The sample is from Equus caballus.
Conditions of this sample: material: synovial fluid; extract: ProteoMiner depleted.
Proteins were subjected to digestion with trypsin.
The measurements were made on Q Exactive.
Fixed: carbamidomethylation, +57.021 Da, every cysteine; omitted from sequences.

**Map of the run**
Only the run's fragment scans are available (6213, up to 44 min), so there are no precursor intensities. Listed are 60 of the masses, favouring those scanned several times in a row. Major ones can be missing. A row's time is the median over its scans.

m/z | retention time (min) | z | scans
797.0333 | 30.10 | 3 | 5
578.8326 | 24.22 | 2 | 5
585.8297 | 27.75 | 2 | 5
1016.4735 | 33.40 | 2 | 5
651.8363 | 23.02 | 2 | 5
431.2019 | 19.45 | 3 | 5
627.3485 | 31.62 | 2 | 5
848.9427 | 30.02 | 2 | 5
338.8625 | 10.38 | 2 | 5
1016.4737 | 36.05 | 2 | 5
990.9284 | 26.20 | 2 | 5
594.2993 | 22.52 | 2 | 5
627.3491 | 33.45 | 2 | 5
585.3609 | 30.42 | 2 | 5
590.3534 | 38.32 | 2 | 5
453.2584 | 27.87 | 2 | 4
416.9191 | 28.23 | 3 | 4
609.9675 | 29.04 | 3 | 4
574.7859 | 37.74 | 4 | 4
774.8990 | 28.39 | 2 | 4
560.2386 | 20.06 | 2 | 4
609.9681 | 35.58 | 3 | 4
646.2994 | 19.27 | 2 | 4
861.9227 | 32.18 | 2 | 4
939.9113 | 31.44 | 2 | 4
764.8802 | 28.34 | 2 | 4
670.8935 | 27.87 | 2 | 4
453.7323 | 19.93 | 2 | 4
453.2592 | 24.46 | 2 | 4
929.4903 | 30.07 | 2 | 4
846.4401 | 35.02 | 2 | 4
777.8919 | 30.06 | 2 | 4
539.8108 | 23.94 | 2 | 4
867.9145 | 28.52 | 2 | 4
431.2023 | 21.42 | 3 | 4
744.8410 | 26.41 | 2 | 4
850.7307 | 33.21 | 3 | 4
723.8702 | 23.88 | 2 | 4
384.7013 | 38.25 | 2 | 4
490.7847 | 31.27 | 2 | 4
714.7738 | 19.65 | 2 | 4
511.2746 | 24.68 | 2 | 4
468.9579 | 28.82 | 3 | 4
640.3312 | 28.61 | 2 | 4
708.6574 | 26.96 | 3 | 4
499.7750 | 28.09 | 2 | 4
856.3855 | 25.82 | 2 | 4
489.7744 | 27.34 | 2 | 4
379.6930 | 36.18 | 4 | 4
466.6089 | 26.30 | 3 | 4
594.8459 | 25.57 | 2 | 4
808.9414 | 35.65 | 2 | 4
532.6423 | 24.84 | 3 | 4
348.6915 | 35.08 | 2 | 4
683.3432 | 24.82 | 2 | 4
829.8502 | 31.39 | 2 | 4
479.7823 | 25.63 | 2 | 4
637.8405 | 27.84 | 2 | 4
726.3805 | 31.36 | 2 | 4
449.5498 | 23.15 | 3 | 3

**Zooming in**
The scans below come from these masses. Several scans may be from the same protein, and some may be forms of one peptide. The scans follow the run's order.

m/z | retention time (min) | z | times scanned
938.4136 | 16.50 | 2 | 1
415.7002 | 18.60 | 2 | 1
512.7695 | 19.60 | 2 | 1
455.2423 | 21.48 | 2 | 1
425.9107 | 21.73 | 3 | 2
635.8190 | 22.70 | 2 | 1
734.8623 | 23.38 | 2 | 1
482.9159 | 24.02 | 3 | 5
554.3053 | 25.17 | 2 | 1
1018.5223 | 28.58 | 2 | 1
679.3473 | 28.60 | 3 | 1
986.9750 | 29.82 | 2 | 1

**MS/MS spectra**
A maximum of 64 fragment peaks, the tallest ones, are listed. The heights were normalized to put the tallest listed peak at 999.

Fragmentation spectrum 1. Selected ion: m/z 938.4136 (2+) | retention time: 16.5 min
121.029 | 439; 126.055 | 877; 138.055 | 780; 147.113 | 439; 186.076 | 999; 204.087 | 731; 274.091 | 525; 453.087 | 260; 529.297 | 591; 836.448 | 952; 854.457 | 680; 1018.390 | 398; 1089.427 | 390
Candidate peptides:
1. RTEEEEEDAPDAQSAAK, probability 60%
Fragment ions:
121.029 | 439 <?>; 126.055 | 877 <?>; 138.055 | 780 <?>; 147.113 | 439 <y1>; 186.076 | 999 <?>; 204.087 | 731 <?>; 274.091 | 525 <?>; 453.087 | 260 <?>; 529.297 | 591 <?>; 836.448 | 952 <?>; 854.457 | 680 <?>; 1018.390 | 398 <b8>; 1089.427 | 390 <b9>

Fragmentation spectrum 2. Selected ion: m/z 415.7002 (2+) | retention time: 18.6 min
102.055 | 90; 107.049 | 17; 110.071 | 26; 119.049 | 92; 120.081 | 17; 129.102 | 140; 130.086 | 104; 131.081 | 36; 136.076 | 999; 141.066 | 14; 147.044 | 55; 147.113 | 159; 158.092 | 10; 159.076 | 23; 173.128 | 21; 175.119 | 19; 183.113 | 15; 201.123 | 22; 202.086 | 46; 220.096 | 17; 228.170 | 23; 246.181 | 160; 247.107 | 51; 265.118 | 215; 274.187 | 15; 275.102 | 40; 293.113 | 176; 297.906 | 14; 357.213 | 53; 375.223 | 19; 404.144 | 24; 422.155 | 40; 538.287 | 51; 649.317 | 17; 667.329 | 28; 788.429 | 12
Candidate peptides: no peptide assigned

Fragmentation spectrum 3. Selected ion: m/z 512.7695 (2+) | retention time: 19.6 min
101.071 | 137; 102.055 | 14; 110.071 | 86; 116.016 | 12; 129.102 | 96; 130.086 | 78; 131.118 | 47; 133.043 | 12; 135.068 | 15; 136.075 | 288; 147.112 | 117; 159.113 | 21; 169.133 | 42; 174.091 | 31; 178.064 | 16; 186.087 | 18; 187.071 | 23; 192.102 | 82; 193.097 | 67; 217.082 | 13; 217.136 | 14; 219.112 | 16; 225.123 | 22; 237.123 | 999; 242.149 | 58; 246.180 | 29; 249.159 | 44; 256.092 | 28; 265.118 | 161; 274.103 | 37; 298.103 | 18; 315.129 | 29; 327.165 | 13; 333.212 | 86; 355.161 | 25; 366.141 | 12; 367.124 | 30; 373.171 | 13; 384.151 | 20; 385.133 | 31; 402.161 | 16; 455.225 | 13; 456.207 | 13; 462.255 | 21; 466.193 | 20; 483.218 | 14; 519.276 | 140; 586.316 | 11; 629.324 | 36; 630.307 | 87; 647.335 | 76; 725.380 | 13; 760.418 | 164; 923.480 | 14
Candidate peptides:
1. TYLQGESVK, probability 99%
Fragment ions:
101.071 | 137 <imm Q>; 102.055 | 14 <imm E>; 110.071 | 86 <?>; 116.016 | 12 <?>; 129.102 | 96 <y1-H2O>; 130.086 | 78 <y1-NH3>; 131.118 | 47 <?>; 133.043 | 12 <?>; 135.068 | 15 <?>; 136.075 | 288 <imm Y>; 147.112 | 117 <y1>; 159.113 | 21 <?>; 169.133 | 42 <?>; 174.091 | 31 <?>; 178.064 | 16 <?>; 186.087 | 18 <int. QG>; 187.071 | 23 <int. GE>; 192.102 | 82 <?>; 193.097 | 67 <?>; 217.082 | 13 <int. ES>; 217.136 | 14 <?>; 219.112 | 16 <?>; 225.123 | 22 <?>; 237.123 | 999 <a2>; 242.149 | 58 <int. LQ>; 246.180 | 29 <y2>; 249.159 | 44 <?>; 256.092 | 28 <int. GES-H2O>; 265.118 | 161 <b2>; 274.103 | 37 <int. GES>; 298.103 | 18 <?>; 315.129 | 29 <int. QGE>; 327.165 | 13 <?>; 333.212 | 86 <y3>; 355.161 | 25 <?>; 366.141 | 12 <?>; 367.124 | 30 <?>; 373.171 | 13 <int. GESV>; 384.151 | 20 <?>; 385.133 | 31 <?>; 402.161 | 16 <int. QGES>; 455.225 | 13 <?>; 456.207 | 13 <?>; 462.255 | 21 <y4>; 466.193 | 20 <?>; 483.218 | 14 <?>; 519.276 | 140 <y5>; 586.316 | 11 <?>; 629.324 | 36 <y6-H2O>; 630.307 | 87 <y6-NH3>; 647.335 | 76 <y6>; 725.380 | 13 <?>; 760.418 | 164 <y7>; 923.480 | 14 <y8>

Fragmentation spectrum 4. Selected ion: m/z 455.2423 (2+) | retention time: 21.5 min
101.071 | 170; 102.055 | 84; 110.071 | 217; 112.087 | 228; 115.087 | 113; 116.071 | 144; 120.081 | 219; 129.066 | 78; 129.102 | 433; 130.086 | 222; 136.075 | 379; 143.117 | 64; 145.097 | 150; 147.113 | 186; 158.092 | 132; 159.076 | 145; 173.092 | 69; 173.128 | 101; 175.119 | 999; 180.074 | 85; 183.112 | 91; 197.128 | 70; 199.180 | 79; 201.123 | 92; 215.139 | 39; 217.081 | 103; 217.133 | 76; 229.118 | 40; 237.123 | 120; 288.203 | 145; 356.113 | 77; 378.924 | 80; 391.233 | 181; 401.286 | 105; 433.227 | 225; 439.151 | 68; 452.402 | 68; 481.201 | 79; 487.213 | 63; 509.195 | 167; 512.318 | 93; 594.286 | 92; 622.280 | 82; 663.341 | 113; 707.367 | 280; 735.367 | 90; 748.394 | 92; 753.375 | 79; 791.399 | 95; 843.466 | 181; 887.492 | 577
Candidate peptides:
1. TGAQELLR with a sodium ion in place of a proton (+21.982 Da); the site is not settled, probability 90%
Fragment ions:
101.071 | 170 <imm Q>; 102.055 | 84 <?>; 110.071 | 217 <?>; 112.087 | 228 <imm R-NH3>; 115.087 | 113 <?>; 116.071 | 144 <?>; 120.081 | 219 <?>; 129.066 | 78 <?>; 129.102 | 433 <?>; 130.086 | 222 <?>; 136.075 | 379 <?>; 143.117 | 64 <?>; 145.097 | 150 <?>; 147.113 | 186 <?>; 158.092 | 132 <y1-NH3>; 159.076 | 145 <b2>; 173.092 | 69 <?>; 173.128 | 101 <?>; 175.119 | 999 <y1>; 180.074 | 85 <?>; 183.112 | 91 <?>; 197.128 | 70 <?>; 199.180 | 79 <?>; 201.123 | 92 <?>; 215.139 | 39 <?>; 217.081 | 103 <?>; 217.133 | 76 <?>; 229.118 | 40 <?>; 237.123 | 120 <?>; 288.203 | 145 <y2>; 356.113 | 77 <?>; 378.924 | 80 <?>; 391.233 | 181 <?>; 401.286 | 105 <y3>; 433.227 | 225 <?>; 439.151 | 68 <?>; 452.402 | 68 <?>; 481.201 | 79 <a5>; 487.213 | 63 <?>; 509.195 | 167 <b5>; 512.318 | 93 <?>; 594.286 | 92 <a6>; 622.280 | 82 <b6>; 663.341 | 113 <y5-NH3>; 707.367 | 280 <a7>; 735.367 | 90 <b7>; 748.394 | 92 <?>; 753.375 | 79 <?>; 791.399 | 95 <y7-NH3>; 843.466 | 181 <?>; 887.492 | 577 <?>

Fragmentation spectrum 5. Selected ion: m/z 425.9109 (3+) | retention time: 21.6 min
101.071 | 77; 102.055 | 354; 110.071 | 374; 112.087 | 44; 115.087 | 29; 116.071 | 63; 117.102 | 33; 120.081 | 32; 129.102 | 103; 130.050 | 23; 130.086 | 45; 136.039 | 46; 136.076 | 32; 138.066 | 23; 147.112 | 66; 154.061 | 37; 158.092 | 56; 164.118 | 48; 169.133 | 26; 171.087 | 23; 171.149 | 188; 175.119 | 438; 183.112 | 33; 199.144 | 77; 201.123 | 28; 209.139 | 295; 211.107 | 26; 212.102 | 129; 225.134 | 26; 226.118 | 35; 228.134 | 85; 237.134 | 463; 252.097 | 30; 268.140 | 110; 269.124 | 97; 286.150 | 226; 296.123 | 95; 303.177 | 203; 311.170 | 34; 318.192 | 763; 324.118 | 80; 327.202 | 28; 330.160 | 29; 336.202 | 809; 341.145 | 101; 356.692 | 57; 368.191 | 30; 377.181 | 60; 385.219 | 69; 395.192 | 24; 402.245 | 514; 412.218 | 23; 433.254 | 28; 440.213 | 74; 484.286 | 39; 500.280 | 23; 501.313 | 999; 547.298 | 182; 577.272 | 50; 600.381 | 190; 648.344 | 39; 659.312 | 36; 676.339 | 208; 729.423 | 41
Candidate peptides:
1. HVVPNEVVVQR, probability 99%
Fragment ions:
101.071 | 77 <imm Q>; 102.055 | 354 <imm E>; 110.071 | 374 <imm H>; 112.087 | 44 <imm R-NH3>; 115.087 | 29 <?>; 116.071 | 63 <?>; 117.102 | 33 <?>; 120.081 | 32 <?>; 129.102 | 103 <?>; 130.050 | 23 <?>; 130.086 | 45 <?>; 136.039 | 46 <?>; 136.076 | 32 <?>; 138.066 | 23 <?>; 147.112 | 66 <?>; 154.061 | 37 <?>; 158.092 | 56 <y1-NH3>; 164.118 | 48 <?>; 169.133 | 26 <?>; 171.087 | 23 <?>; 171.149 | 188 <int. VV-CO>; 175.119 | 438 <y1>; 183.112 | 33 <?>; 199.144 | 77 <int. VV>; 201.123 | 28 <?>; 209.139 | 295 <a2>; 211.107 | 26 <?>; 212.102 | 129 <int. PN>; 225.134 | 26 <?>; 226.118 | 35 <?>; 228.134 | 85 <int. VQ>; 237.134 | 463 <b2>; 252.097 | 30 <?>; 268.140 | 110 <?>; 269.124 | 97 <?>; 286.150 | 226 <y2-NH3>; 296.123 | 95 <?>; 303.177 | 203 <y2>; 311.170 | 34 <int. VPN>; 318.192 | 763 <b3-H2O>; 324.118 | 80 <?>; 327.202 | 28 <int. VVQ>; 330.160 | 29 <b6-NH3++>; 336.202 | 809 <b3>; 341.145 | 101 <int. PNE>; 356.692 | 57 <?>; 368.191 | 30 <?>; 377.181 | 60 <?>; 385.219 | 69 <y3-NH3>; 395.192 | 24 <?>; 402.245 | 514 <y3>; 412.218 | 23 <?>; 433.254 | 28 <b4>; 440.213 | 74 <int. VPNE>; 484.286 | 39 <y4-NH3>; 500.280 | 23 <?>; 501.313 | 999 <y4>; 547.298 | 182 <b5>; 577.272 | 50 <?>; 600.381 | 190 <y5>; 648.344 | 39 <a6>; 659.312 | 36 <b6-NH3>; 676.339 | 208 <b6>; 729.423 | 41 <y6>

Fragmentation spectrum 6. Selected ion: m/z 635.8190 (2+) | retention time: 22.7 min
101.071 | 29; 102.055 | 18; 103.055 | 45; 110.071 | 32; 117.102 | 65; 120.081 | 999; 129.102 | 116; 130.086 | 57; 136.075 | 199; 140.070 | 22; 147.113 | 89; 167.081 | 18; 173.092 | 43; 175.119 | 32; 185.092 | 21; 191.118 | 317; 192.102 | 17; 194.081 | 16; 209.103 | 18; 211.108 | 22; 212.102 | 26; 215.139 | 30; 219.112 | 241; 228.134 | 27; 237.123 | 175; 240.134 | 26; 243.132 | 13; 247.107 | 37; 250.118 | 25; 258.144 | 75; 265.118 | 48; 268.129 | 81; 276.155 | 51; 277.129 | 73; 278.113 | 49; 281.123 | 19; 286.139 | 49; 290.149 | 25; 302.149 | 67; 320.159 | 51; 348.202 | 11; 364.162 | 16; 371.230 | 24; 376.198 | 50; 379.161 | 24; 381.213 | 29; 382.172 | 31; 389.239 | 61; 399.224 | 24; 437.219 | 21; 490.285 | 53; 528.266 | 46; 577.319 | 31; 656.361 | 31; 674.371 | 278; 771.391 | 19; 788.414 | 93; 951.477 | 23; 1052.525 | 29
Candidate peptides:
1. FATYNPSTLEK, probability 99%
Fragment ions:
101.071 | 29 <?>; 102.055 | 18 <imm E>; 103.055 | 45 <?>; 110.071 | 32 <?>; 117.102 | 65 <?>; 120.081 | 999 <imm F>; 129.102 | 116 <y1-H2O>; 130.086 | 57 <y1-NH3>; 136.075 | 199 <imm Y>; 140.070 | 22 <?>; 147.113 | 89 <y1>; 167.081 | 18 <int. PS-H2O>; 173.092 | 43 <int. AT>; 175.119 | 32 <?>; 185.092 | 21 <int. PS>; 191.118 | 317 <a2>; 192.102 | 17 <?>; 194.081 | 16 <?>; 209.103 | 18 <?>; 211.108 | 22 <?>; 212.102 | 26 <int. NP>; 215.139 | 30 <int. TL>; 219.112 | 241 <b2>; 228.134 | 27 <?>; 237.123 | 175 <int. TY-CO>; 240.134 | 26 <?>; 243.132 | 13 <int. LE>; 247.107 | 37 <int. TY-H2O>; 250.118 | 25 <int. YN-CO>; 258.144 | 75 <y2-H2O>; 265.118 | 48 <int. TY>; 268.129 | 81 <int. PST-H2O>; 276.155 | 51 <y2>; 277.129 | 73 <?>; 278.113 | 49 <int. YN>; 281.123 | 19 <?>; 286.139 | 49 <int. PST>; 290.149 | 25 <?>; 302.149 | 67 <b3-H2O>; 320.159 | 51 <b3>; 348.202 | 11 <?>; 364.162 | 16 <?>; 371.230 | 24 <y3-H2O>; 376.198 | 50 <?>; 379.161 | 24 <int. TYN>; 381.213 | 29 <?>; 382.172 | 31 <?>; 389.239 | 61 <y3>; 399.224 | 24 <int. PSTL>; 437.219 | 21 <?>; 490.285 | 53 <y4>; 528.266 | 46 <int. PSTLE>; 577.319 | 31 <y5>; 656.361 | 31 <y6-H2O>; 674.371 | 278 <y6>; 771.391 | 19 <y7-NH3>; 788.414 | 93 <y7>; 951.477 | 23 <y8>; 1052.525 | 29 <y9>

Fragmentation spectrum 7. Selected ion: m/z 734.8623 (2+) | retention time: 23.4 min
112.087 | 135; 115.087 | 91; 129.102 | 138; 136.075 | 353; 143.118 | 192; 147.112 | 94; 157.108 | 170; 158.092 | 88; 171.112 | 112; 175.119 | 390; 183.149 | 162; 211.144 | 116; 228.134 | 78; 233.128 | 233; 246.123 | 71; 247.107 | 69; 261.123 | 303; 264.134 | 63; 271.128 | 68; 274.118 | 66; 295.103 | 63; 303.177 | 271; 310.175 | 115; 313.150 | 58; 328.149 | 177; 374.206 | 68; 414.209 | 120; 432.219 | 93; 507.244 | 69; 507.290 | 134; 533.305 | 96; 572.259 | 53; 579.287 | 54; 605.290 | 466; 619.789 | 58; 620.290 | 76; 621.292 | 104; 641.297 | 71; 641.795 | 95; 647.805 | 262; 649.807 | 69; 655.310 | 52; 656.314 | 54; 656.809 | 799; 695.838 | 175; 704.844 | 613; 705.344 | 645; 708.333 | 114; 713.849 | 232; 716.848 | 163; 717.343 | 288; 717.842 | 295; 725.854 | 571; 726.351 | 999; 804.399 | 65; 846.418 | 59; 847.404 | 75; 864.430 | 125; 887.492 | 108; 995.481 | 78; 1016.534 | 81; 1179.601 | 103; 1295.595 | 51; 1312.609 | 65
Candidate peptides:
1. VAPLSDEFREGAR + a sodium ion in place of a proton (+21.982 Da) (site open), probability 40%
Fragment ions:
112.087 | 135 <imm R-NH3>; 115.087 | 91 <?>; 129.102 | 138 <?>; 136.075 | 353 <?>; 143.118 | 192 <a2>; 147.112 | 94 <?>; 157.108 | 170 <y1-H2O>; 158.092 | 88 <y1-NH3>; 171.112 | 112 <b2>; 175.119 | 390 <y1>; 183.149 | 162 <?>; 211.144 | 116 <?>; 228.134 | 78 <?>; 233.128 | 233 <?>; 246.123 | 71 <?>; 247.107 | 69 <?>; 261.123 | 303 <?>; 264.134 | 63 <?>; 271.128 | 68 <?>; 274.118 | 66 <?>; 295.103 | 63 <?>; 303.177 | 271 <y3>; 310.175 | 115 <?>; 313.150 | 58 <?>; 328.149 | 177 <?>; 374.206 | 68 <?>; 414.209 | 120 <y4-H2O>; 432.219 | 93 <y4>; 507.244 | 69 <?>; 507.290 | 134 <?>; 533.305 | 96 <?>; 572.259 | 53 <?>; 579.287 | 54 <?>; 605.290 | 466 <b6>; 619.789 | 58 <?>; 620.290 | 76 <?>; 621.292 | 104 <?>; 641.297 | 71 <y11-NH3++>; 641.795 | 95 <y11-NH3++ isotope>; 647.805 | 262 <b12++>; 649.807 | 69 <y11++>; 655.310 | 52 <?>; 656.314 | 54 <?>; 656.809 | 799 <?>; 695.838 | 175 <?>; 704.844 | 613 <?>; 705.344 | 645 <?>; 708.333 | 114 <?>; 713.849 | 232 <?>; 716.848 | 163 <?>; 717.343 | 288 <?>; 717.842 | 295 <?>; 725.854 | 571 <prec-H2O++>; 726.351 | 999 <prec-NH3++>; 804.399 | 65 <?>; 846.418 | 59 <y7-H2O>; 847.404 | 75 <y7-NH3>; 864.430 | 125 <y7>; 887.492 | 108 <?>; 995.481 | 78 <?>; 1016.534 | 81 <?>; 1179.601 | 103 <?>; 1295.595 | 51 <?>; 1312.609 | 65 <?>

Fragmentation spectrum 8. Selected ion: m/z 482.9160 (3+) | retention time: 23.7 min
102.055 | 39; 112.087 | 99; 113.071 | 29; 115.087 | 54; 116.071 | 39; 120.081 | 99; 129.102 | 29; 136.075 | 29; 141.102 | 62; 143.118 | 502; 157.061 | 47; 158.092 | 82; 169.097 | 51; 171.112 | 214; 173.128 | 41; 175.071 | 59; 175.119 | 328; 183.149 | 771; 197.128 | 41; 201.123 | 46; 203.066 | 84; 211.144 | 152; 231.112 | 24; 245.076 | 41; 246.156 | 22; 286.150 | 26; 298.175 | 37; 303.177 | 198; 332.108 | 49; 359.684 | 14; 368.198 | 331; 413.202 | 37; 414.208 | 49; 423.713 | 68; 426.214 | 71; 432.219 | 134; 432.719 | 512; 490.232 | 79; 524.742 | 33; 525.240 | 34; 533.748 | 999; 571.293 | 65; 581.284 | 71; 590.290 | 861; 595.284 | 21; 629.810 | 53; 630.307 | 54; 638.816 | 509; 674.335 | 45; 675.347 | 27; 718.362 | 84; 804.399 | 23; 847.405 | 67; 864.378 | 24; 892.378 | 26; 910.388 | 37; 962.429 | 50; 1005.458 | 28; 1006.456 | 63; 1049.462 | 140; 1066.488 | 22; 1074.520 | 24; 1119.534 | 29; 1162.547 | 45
Candidate peptides:
1. VAPLSDEFREGAR, probability 99%
Fragment ions:
102.055 | 39 <imm E>; 112.087 | 99 <imm R-NH3>; 113.071 | 29 <?>; 115.087 | 54 <?>; 116.071 | 39 <?>; 120.081 | 99 <imm F>; 129.102 | 29 <?>; 136.075 | 29 <?>; 141.102 | 62 <int. AP-CO>; 143.118 | 502 <a2>; 157.061 | 47 <?>; 158.092 | 82 <y1-NH3>; 169.097 | 51 <int. AP>; 171.112 | 214 <b2>; 173.128 | 41 <int. LS-CO>; 175.071 | 59 <int. SD-CO>; 175.119 | 328 <y1>; 183.149 | 771 <int. PL-CO>; 197.128 | 41 <?>; 201.123 | 46 <int. LS>; 203.066 | 84 <int. SD>; 211.144 | 152 <int. PL>; 231.112 | 24 <?>; 245.076 | 41 <int. DE>; 246.156 | 22 <y2>; 286.150 | 26 <y3-NH3>; 298.175 | 37 <int. PLS>; 303.177 | 198 <y3>; 332.108 | 49 <int. SDE>; 359.684 | 14 <y6-NH3++>; 368.198 | 331 <y6++>; 413.202 | 37 <int. PLSD>; 414.208 | 49 <y4-H2O>; 423.713 | 68 <y7-H2O++>; 426.214 | 71 <y11+++>; 432.219 | 134 <y4>; 432.719 | 512 <y7++>; 490.232 | 79 <y8++>; 524.742 | 33 <y9-H2O++>; 525.240 | 34 <y9-NH3++>; 533.748 | 999 <y9++>; 571.293 | 65 <y5-NH3>; 581.284 | 71 <y10-H2O++>; 590.290 | 861 <y10++>; 595.284 | 21 <?>; 629.810 | 53 <y11-H2O++>; 630.307 | 54 <y11-NH3++>; 638.816 | 509 <y11++>; 674.335 | 45 <y12++>; 675.347 | 27 <?>; 718.362 | 84 <y6-NH3>; 804.399 | 23 <?>; 847.405 | 67 <y7-NH3>; 864.378 | 24 <?>; 892.378 | 26 <?>; 910.388 | 37 <?>; 962.429 | 50 <y8-NH3>; 1005.458 | 28 <?>; 1006.456 | 63 <?>; 1049.462 | 140 <y9-NH3>; 1066.488 | 22 <y9>; 1074.520 | 24 <?>; 1119.534 | 29 <?>; 1162.547 | 45 <y10-NH3>

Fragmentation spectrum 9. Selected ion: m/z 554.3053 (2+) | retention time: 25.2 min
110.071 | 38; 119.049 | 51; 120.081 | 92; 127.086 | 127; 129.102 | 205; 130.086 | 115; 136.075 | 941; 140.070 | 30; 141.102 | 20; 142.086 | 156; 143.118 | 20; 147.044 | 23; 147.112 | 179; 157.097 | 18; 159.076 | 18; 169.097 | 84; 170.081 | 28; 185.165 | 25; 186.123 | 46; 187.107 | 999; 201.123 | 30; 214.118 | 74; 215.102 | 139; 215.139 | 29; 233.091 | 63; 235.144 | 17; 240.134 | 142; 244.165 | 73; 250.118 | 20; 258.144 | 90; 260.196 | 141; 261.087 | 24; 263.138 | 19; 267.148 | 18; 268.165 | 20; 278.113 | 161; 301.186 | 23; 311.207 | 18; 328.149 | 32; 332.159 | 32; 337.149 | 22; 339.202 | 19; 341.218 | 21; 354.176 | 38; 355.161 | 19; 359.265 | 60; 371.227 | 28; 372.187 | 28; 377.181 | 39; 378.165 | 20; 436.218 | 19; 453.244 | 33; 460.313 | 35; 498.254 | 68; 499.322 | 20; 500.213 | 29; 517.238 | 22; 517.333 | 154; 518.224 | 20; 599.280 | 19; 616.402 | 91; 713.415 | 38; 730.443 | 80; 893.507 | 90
Candidate peptides:
1. VDYDQVKIK, probability 40%
Fragment ions:
110.071 | 38 <?>; 119.049 | 51 <?>; 120.081 | 92 <?>; 127.086 | 127 <?>; 129.102 | 205 <y1-H2O>; 130.086 | 115 <y1-NH3>; 136.075 | 941 <imm Y>; 140.070 | 30 <?>; 141.102 | 20 <?>; 142.086 | 156 <?>; 143.118 | 20 <?>; 147.044 | 23 <?>; 147.112 | 179 <y1>; 157.097 | 18 <?>; 159.076 | 18 <?>; 169.097 | 84 <?>; 170.081 | 28 <?>; 185.165 | 25 <?>; 186.123 | 46 <?>; 187.107 | 999 <a2>; 201.123 | 30 <?>; 214.118 | 74 <?>; 215.102 | 139 <b2>; 215.139 | 29 <?>; 233.091 | 63 <?>; 235.144 | 17 <?>; 240.134 | 142 <?>; 244.165 | 73 <?>; 250.118 | 20 <?>; 258.144 | 90 <?>; 260.196 | 141 <y2>; 261.087 | 24 <?>; 263.138 | 19 <?>; 267.148 | 18 <?>; 268.165 | 20 <?>; 278.113 | 161 <?>; 301.186 | 23 <?>; 311.207 | 18 <?>; 328.149 | 32 <?>; 332.159 | 32 <?>; 337.149 | 22 <?>; 339.202 | 19 <?>; 341.218 | 21 <?>; 354.176 | 38 <?>; 355.161 | 19 <?>; 359.265 | 60 <?>; 371.227 | 28 <?>; 372.187 | 28 <?>; 377.181 | 39 <?>; 378.165 | 20 <b3>; 436.218 | 19 <?>; 453.244 | 33 <?>; 460.313 | 35 <?>; 498.254 | 68 <?>; 499.322 | 20 <?>; 500.213 | 29 <?>; 517.238 | 22 <?>; 517.333 | 154 <?>; 518.224 | 20 <?>; 599.280 | 19 <?>; 616.402 | 91 <?>; 713.415 | 38 <y6-NH3>; 730.443 | 80 <y6>; 893.507 | 90 <y7>

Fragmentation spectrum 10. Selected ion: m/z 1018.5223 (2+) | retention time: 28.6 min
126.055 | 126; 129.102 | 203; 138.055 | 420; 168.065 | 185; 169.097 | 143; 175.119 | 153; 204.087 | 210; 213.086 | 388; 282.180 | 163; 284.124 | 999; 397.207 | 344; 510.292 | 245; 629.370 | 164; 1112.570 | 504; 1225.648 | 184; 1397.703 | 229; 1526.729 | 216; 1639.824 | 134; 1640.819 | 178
Candidate peptides:
1. DPALLEGDLPEQENVLQR, probability 99%
Fragment ions:
126.055 | 126 <?>; 129.102 | 203 <?>; 138.055 | 420 <?>; 168.065 | 185 <?>; 169.097 | 143 <int. PA>; 175.119 | 153 <y1>; 204.087 | 210 <?>; 213.086 | 388 <b2>; 282.180 | 163 <int. PAL>; 284.124 | 999 <b3>; 397.207 | 344 <b4>; 510.292 | 245 <b5>; 629.370 | 164 <y5>; 1112.570 | 504 <y9>; 1225.648 | 184 <y10>; 1397.703 | 229 <y12>; 1526.729 | 216 <y13>; 1639.824 | 134 <y14>; 1640.819 | 178 <y14 isotope>

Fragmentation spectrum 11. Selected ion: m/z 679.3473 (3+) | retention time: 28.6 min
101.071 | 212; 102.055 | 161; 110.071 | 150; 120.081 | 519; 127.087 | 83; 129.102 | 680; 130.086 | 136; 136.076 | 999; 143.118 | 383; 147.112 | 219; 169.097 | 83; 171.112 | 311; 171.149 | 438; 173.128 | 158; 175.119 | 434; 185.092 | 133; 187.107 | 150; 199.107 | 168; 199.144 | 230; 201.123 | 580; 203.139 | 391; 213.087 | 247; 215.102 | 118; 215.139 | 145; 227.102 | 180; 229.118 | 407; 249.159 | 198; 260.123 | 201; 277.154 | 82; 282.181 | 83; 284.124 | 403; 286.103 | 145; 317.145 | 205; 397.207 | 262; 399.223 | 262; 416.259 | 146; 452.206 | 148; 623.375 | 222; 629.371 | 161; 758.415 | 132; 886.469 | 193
Same neutral mass as scan 10, at another charge and at about the same time. Recurring here: scan 10's b2, b3, b4, y1 and y5.
Candidate peptides:
1. DPALLEGDLPEQENVLQR, probability 90%
Fragment ions:
101.071 | 212 <imm Q>; 102.055 | 161 <imm E>; 110.071 | 150 <?>; 120.081 | 519 <?>; 127.087 | 83 <?>; 129.102 | 680 <?>; 130.086 | 136 <?>; 136.076 | 999 <?>; 143.118 | 383 <?>; 147.112 | 219 <?>; 169.097 | 83 <?>; 171.112 | 311 <?>; 171.149 | 438 <?>; 173.128 | 158 <?>; 175.119 | 434 <y1>; 185.092 | 133 <a2>; 187.107 | 150 <?>; 199.107 | 168 <?>; 199.144 | 230 <?>; 201.123 | 580 <?>; 203.139 | 391 <?>; 213.087 | 247 <b2>; 215.102 | 118 <?>; 215.139 | 145 <?>; 227.102 | 180 <?>; 229.118 | 407 <?>; 249.159 | 198 <?>; 260.123 | 201 <?>; 277.154 | 82 <?>; 282.181 | 83 <?>; 284.124 | 403 <b3>; 286.103 | 145 <?>; 317.145 | 205 <?>; 397.207 | 262 <b4>; 399.223 | 262 <?>; 416.259 | 146 <y3>; 452.206 | 148 <?>; 623.375 | 222 <?>; 629.371 | 161 <y5>; 758.415 | 132 <y6>; 886.469 | 193 <y7>

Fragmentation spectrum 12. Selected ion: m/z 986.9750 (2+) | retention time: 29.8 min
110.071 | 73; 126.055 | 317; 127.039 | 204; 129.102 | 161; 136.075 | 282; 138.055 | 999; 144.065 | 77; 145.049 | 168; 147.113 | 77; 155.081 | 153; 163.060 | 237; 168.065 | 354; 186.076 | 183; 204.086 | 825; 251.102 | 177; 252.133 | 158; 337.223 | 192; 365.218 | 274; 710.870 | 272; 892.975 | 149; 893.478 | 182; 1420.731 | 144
Candidate peptides: no peptide assigned

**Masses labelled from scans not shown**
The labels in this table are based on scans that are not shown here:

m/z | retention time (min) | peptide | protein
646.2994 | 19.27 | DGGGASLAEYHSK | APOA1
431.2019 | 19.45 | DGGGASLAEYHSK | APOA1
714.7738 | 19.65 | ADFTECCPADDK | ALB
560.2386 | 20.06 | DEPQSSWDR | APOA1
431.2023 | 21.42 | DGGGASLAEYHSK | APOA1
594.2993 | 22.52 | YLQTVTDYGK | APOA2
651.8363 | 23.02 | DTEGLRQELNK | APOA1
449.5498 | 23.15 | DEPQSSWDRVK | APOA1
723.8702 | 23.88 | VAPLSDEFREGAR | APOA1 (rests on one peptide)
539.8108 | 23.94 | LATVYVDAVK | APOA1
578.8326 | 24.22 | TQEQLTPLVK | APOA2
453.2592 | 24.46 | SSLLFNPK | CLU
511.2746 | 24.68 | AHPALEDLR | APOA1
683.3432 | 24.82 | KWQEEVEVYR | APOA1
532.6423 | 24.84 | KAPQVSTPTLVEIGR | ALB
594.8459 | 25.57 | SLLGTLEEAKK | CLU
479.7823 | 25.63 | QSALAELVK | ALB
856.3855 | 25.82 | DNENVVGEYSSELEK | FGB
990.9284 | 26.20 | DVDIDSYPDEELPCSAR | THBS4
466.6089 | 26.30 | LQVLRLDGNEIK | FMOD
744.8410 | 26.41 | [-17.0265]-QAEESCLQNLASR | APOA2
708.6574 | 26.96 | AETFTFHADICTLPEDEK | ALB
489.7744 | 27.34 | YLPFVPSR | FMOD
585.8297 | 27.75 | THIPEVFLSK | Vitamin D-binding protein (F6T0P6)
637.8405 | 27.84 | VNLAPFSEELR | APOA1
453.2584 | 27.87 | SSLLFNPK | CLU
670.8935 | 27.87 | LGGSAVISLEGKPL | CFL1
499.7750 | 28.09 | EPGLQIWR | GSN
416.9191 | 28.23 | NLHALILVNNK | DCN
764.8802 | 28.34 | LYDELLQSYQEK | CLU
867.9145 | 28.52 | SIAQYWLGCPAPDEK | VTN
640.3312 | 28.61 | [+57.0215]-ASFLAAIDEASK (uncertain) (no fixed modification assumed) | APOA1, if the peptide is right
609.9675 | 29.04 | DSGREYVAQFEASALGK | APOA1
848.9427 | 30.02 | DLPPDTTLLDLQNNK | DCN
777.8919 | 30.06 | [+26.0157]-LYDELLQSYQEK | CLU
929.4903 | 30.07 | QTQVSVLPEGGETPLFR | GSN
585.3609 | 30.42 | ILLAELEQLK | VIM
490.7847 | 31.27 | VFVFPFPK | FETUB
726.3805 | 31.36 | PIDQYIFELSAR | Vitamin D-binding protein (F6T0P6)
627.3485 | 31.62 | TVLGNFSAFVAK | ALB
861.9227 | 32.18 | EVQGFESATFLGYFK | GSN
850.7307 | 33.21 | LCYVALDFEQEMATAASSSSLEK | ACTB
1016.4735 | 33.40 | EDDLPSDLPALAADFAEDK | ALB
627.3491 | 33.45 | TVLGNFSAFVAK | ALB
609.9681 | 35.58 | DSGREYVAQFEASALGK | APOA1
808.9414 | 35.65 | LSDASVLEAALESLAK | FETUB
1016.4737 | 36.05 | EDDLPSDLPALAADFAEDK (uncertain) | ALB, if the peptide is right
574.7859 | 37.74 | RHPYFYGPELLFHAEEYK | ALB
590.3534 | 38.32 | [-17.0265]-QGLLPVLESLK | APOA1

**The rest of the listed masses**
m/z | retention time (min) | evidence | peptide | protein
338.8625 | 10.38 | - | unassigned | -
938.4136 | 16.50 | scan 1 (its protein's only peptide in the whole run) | RTEEEEEDAPDAQSAAK (uncertain) | RGS10, if the peptide is right (rests on one peptide)
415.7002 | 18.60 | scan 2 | unassigned | -
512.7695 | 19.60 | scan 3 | TYLQGESVK | CFH
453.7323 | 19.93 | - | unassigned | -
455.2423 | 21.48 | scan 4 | TGAQELLR with a sodium ion in place of a proton (+21.982 Da) (unlocalised) | GSN
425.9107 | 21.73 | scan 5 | HVVPNEVVVQR | GSN
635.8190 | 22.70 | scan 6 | FATYNPSTLEK | ALDH1A3
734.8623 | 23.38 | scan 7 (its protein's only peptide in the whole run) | VAPLSDEFREGAR with a sodium ion in place of a proton (+21.982 Da); the site is not settled (only a guess) | APOA1, if the peptide is right (rests on one peptide)
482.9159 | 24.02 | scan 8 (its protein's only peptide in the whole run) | VAPLSDEFREGAR | APOA1 (rests on one peptide)
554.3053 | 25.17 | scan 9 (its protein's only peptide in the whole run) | VDYDQVKIK (only a guess) | MAPKAPK3, if the peptide is right (rests on one peptide)
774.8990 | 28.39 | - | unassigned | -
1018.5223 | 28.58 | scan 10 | DPALLEGDLPEQENVLQR | PLIN1
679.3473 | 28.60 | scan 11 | DPALLEGDLPEQENVLQR | PLIN1
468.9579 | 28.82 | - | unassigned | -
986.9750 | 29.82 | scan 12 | unassigned | -
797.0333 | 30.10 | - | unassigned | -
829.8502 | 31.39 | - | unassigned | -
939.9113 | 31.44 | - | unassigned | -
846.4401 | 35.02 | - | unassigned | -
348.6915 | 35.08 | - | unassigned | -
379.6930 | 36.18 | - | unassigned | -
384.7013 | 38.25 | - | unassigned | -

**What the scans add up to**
- Scans 4 and 5: 2 peptides of Gelsolin (GSN, Q28372). These scans cover residues 127-137 and 565-572 of its 731 residues.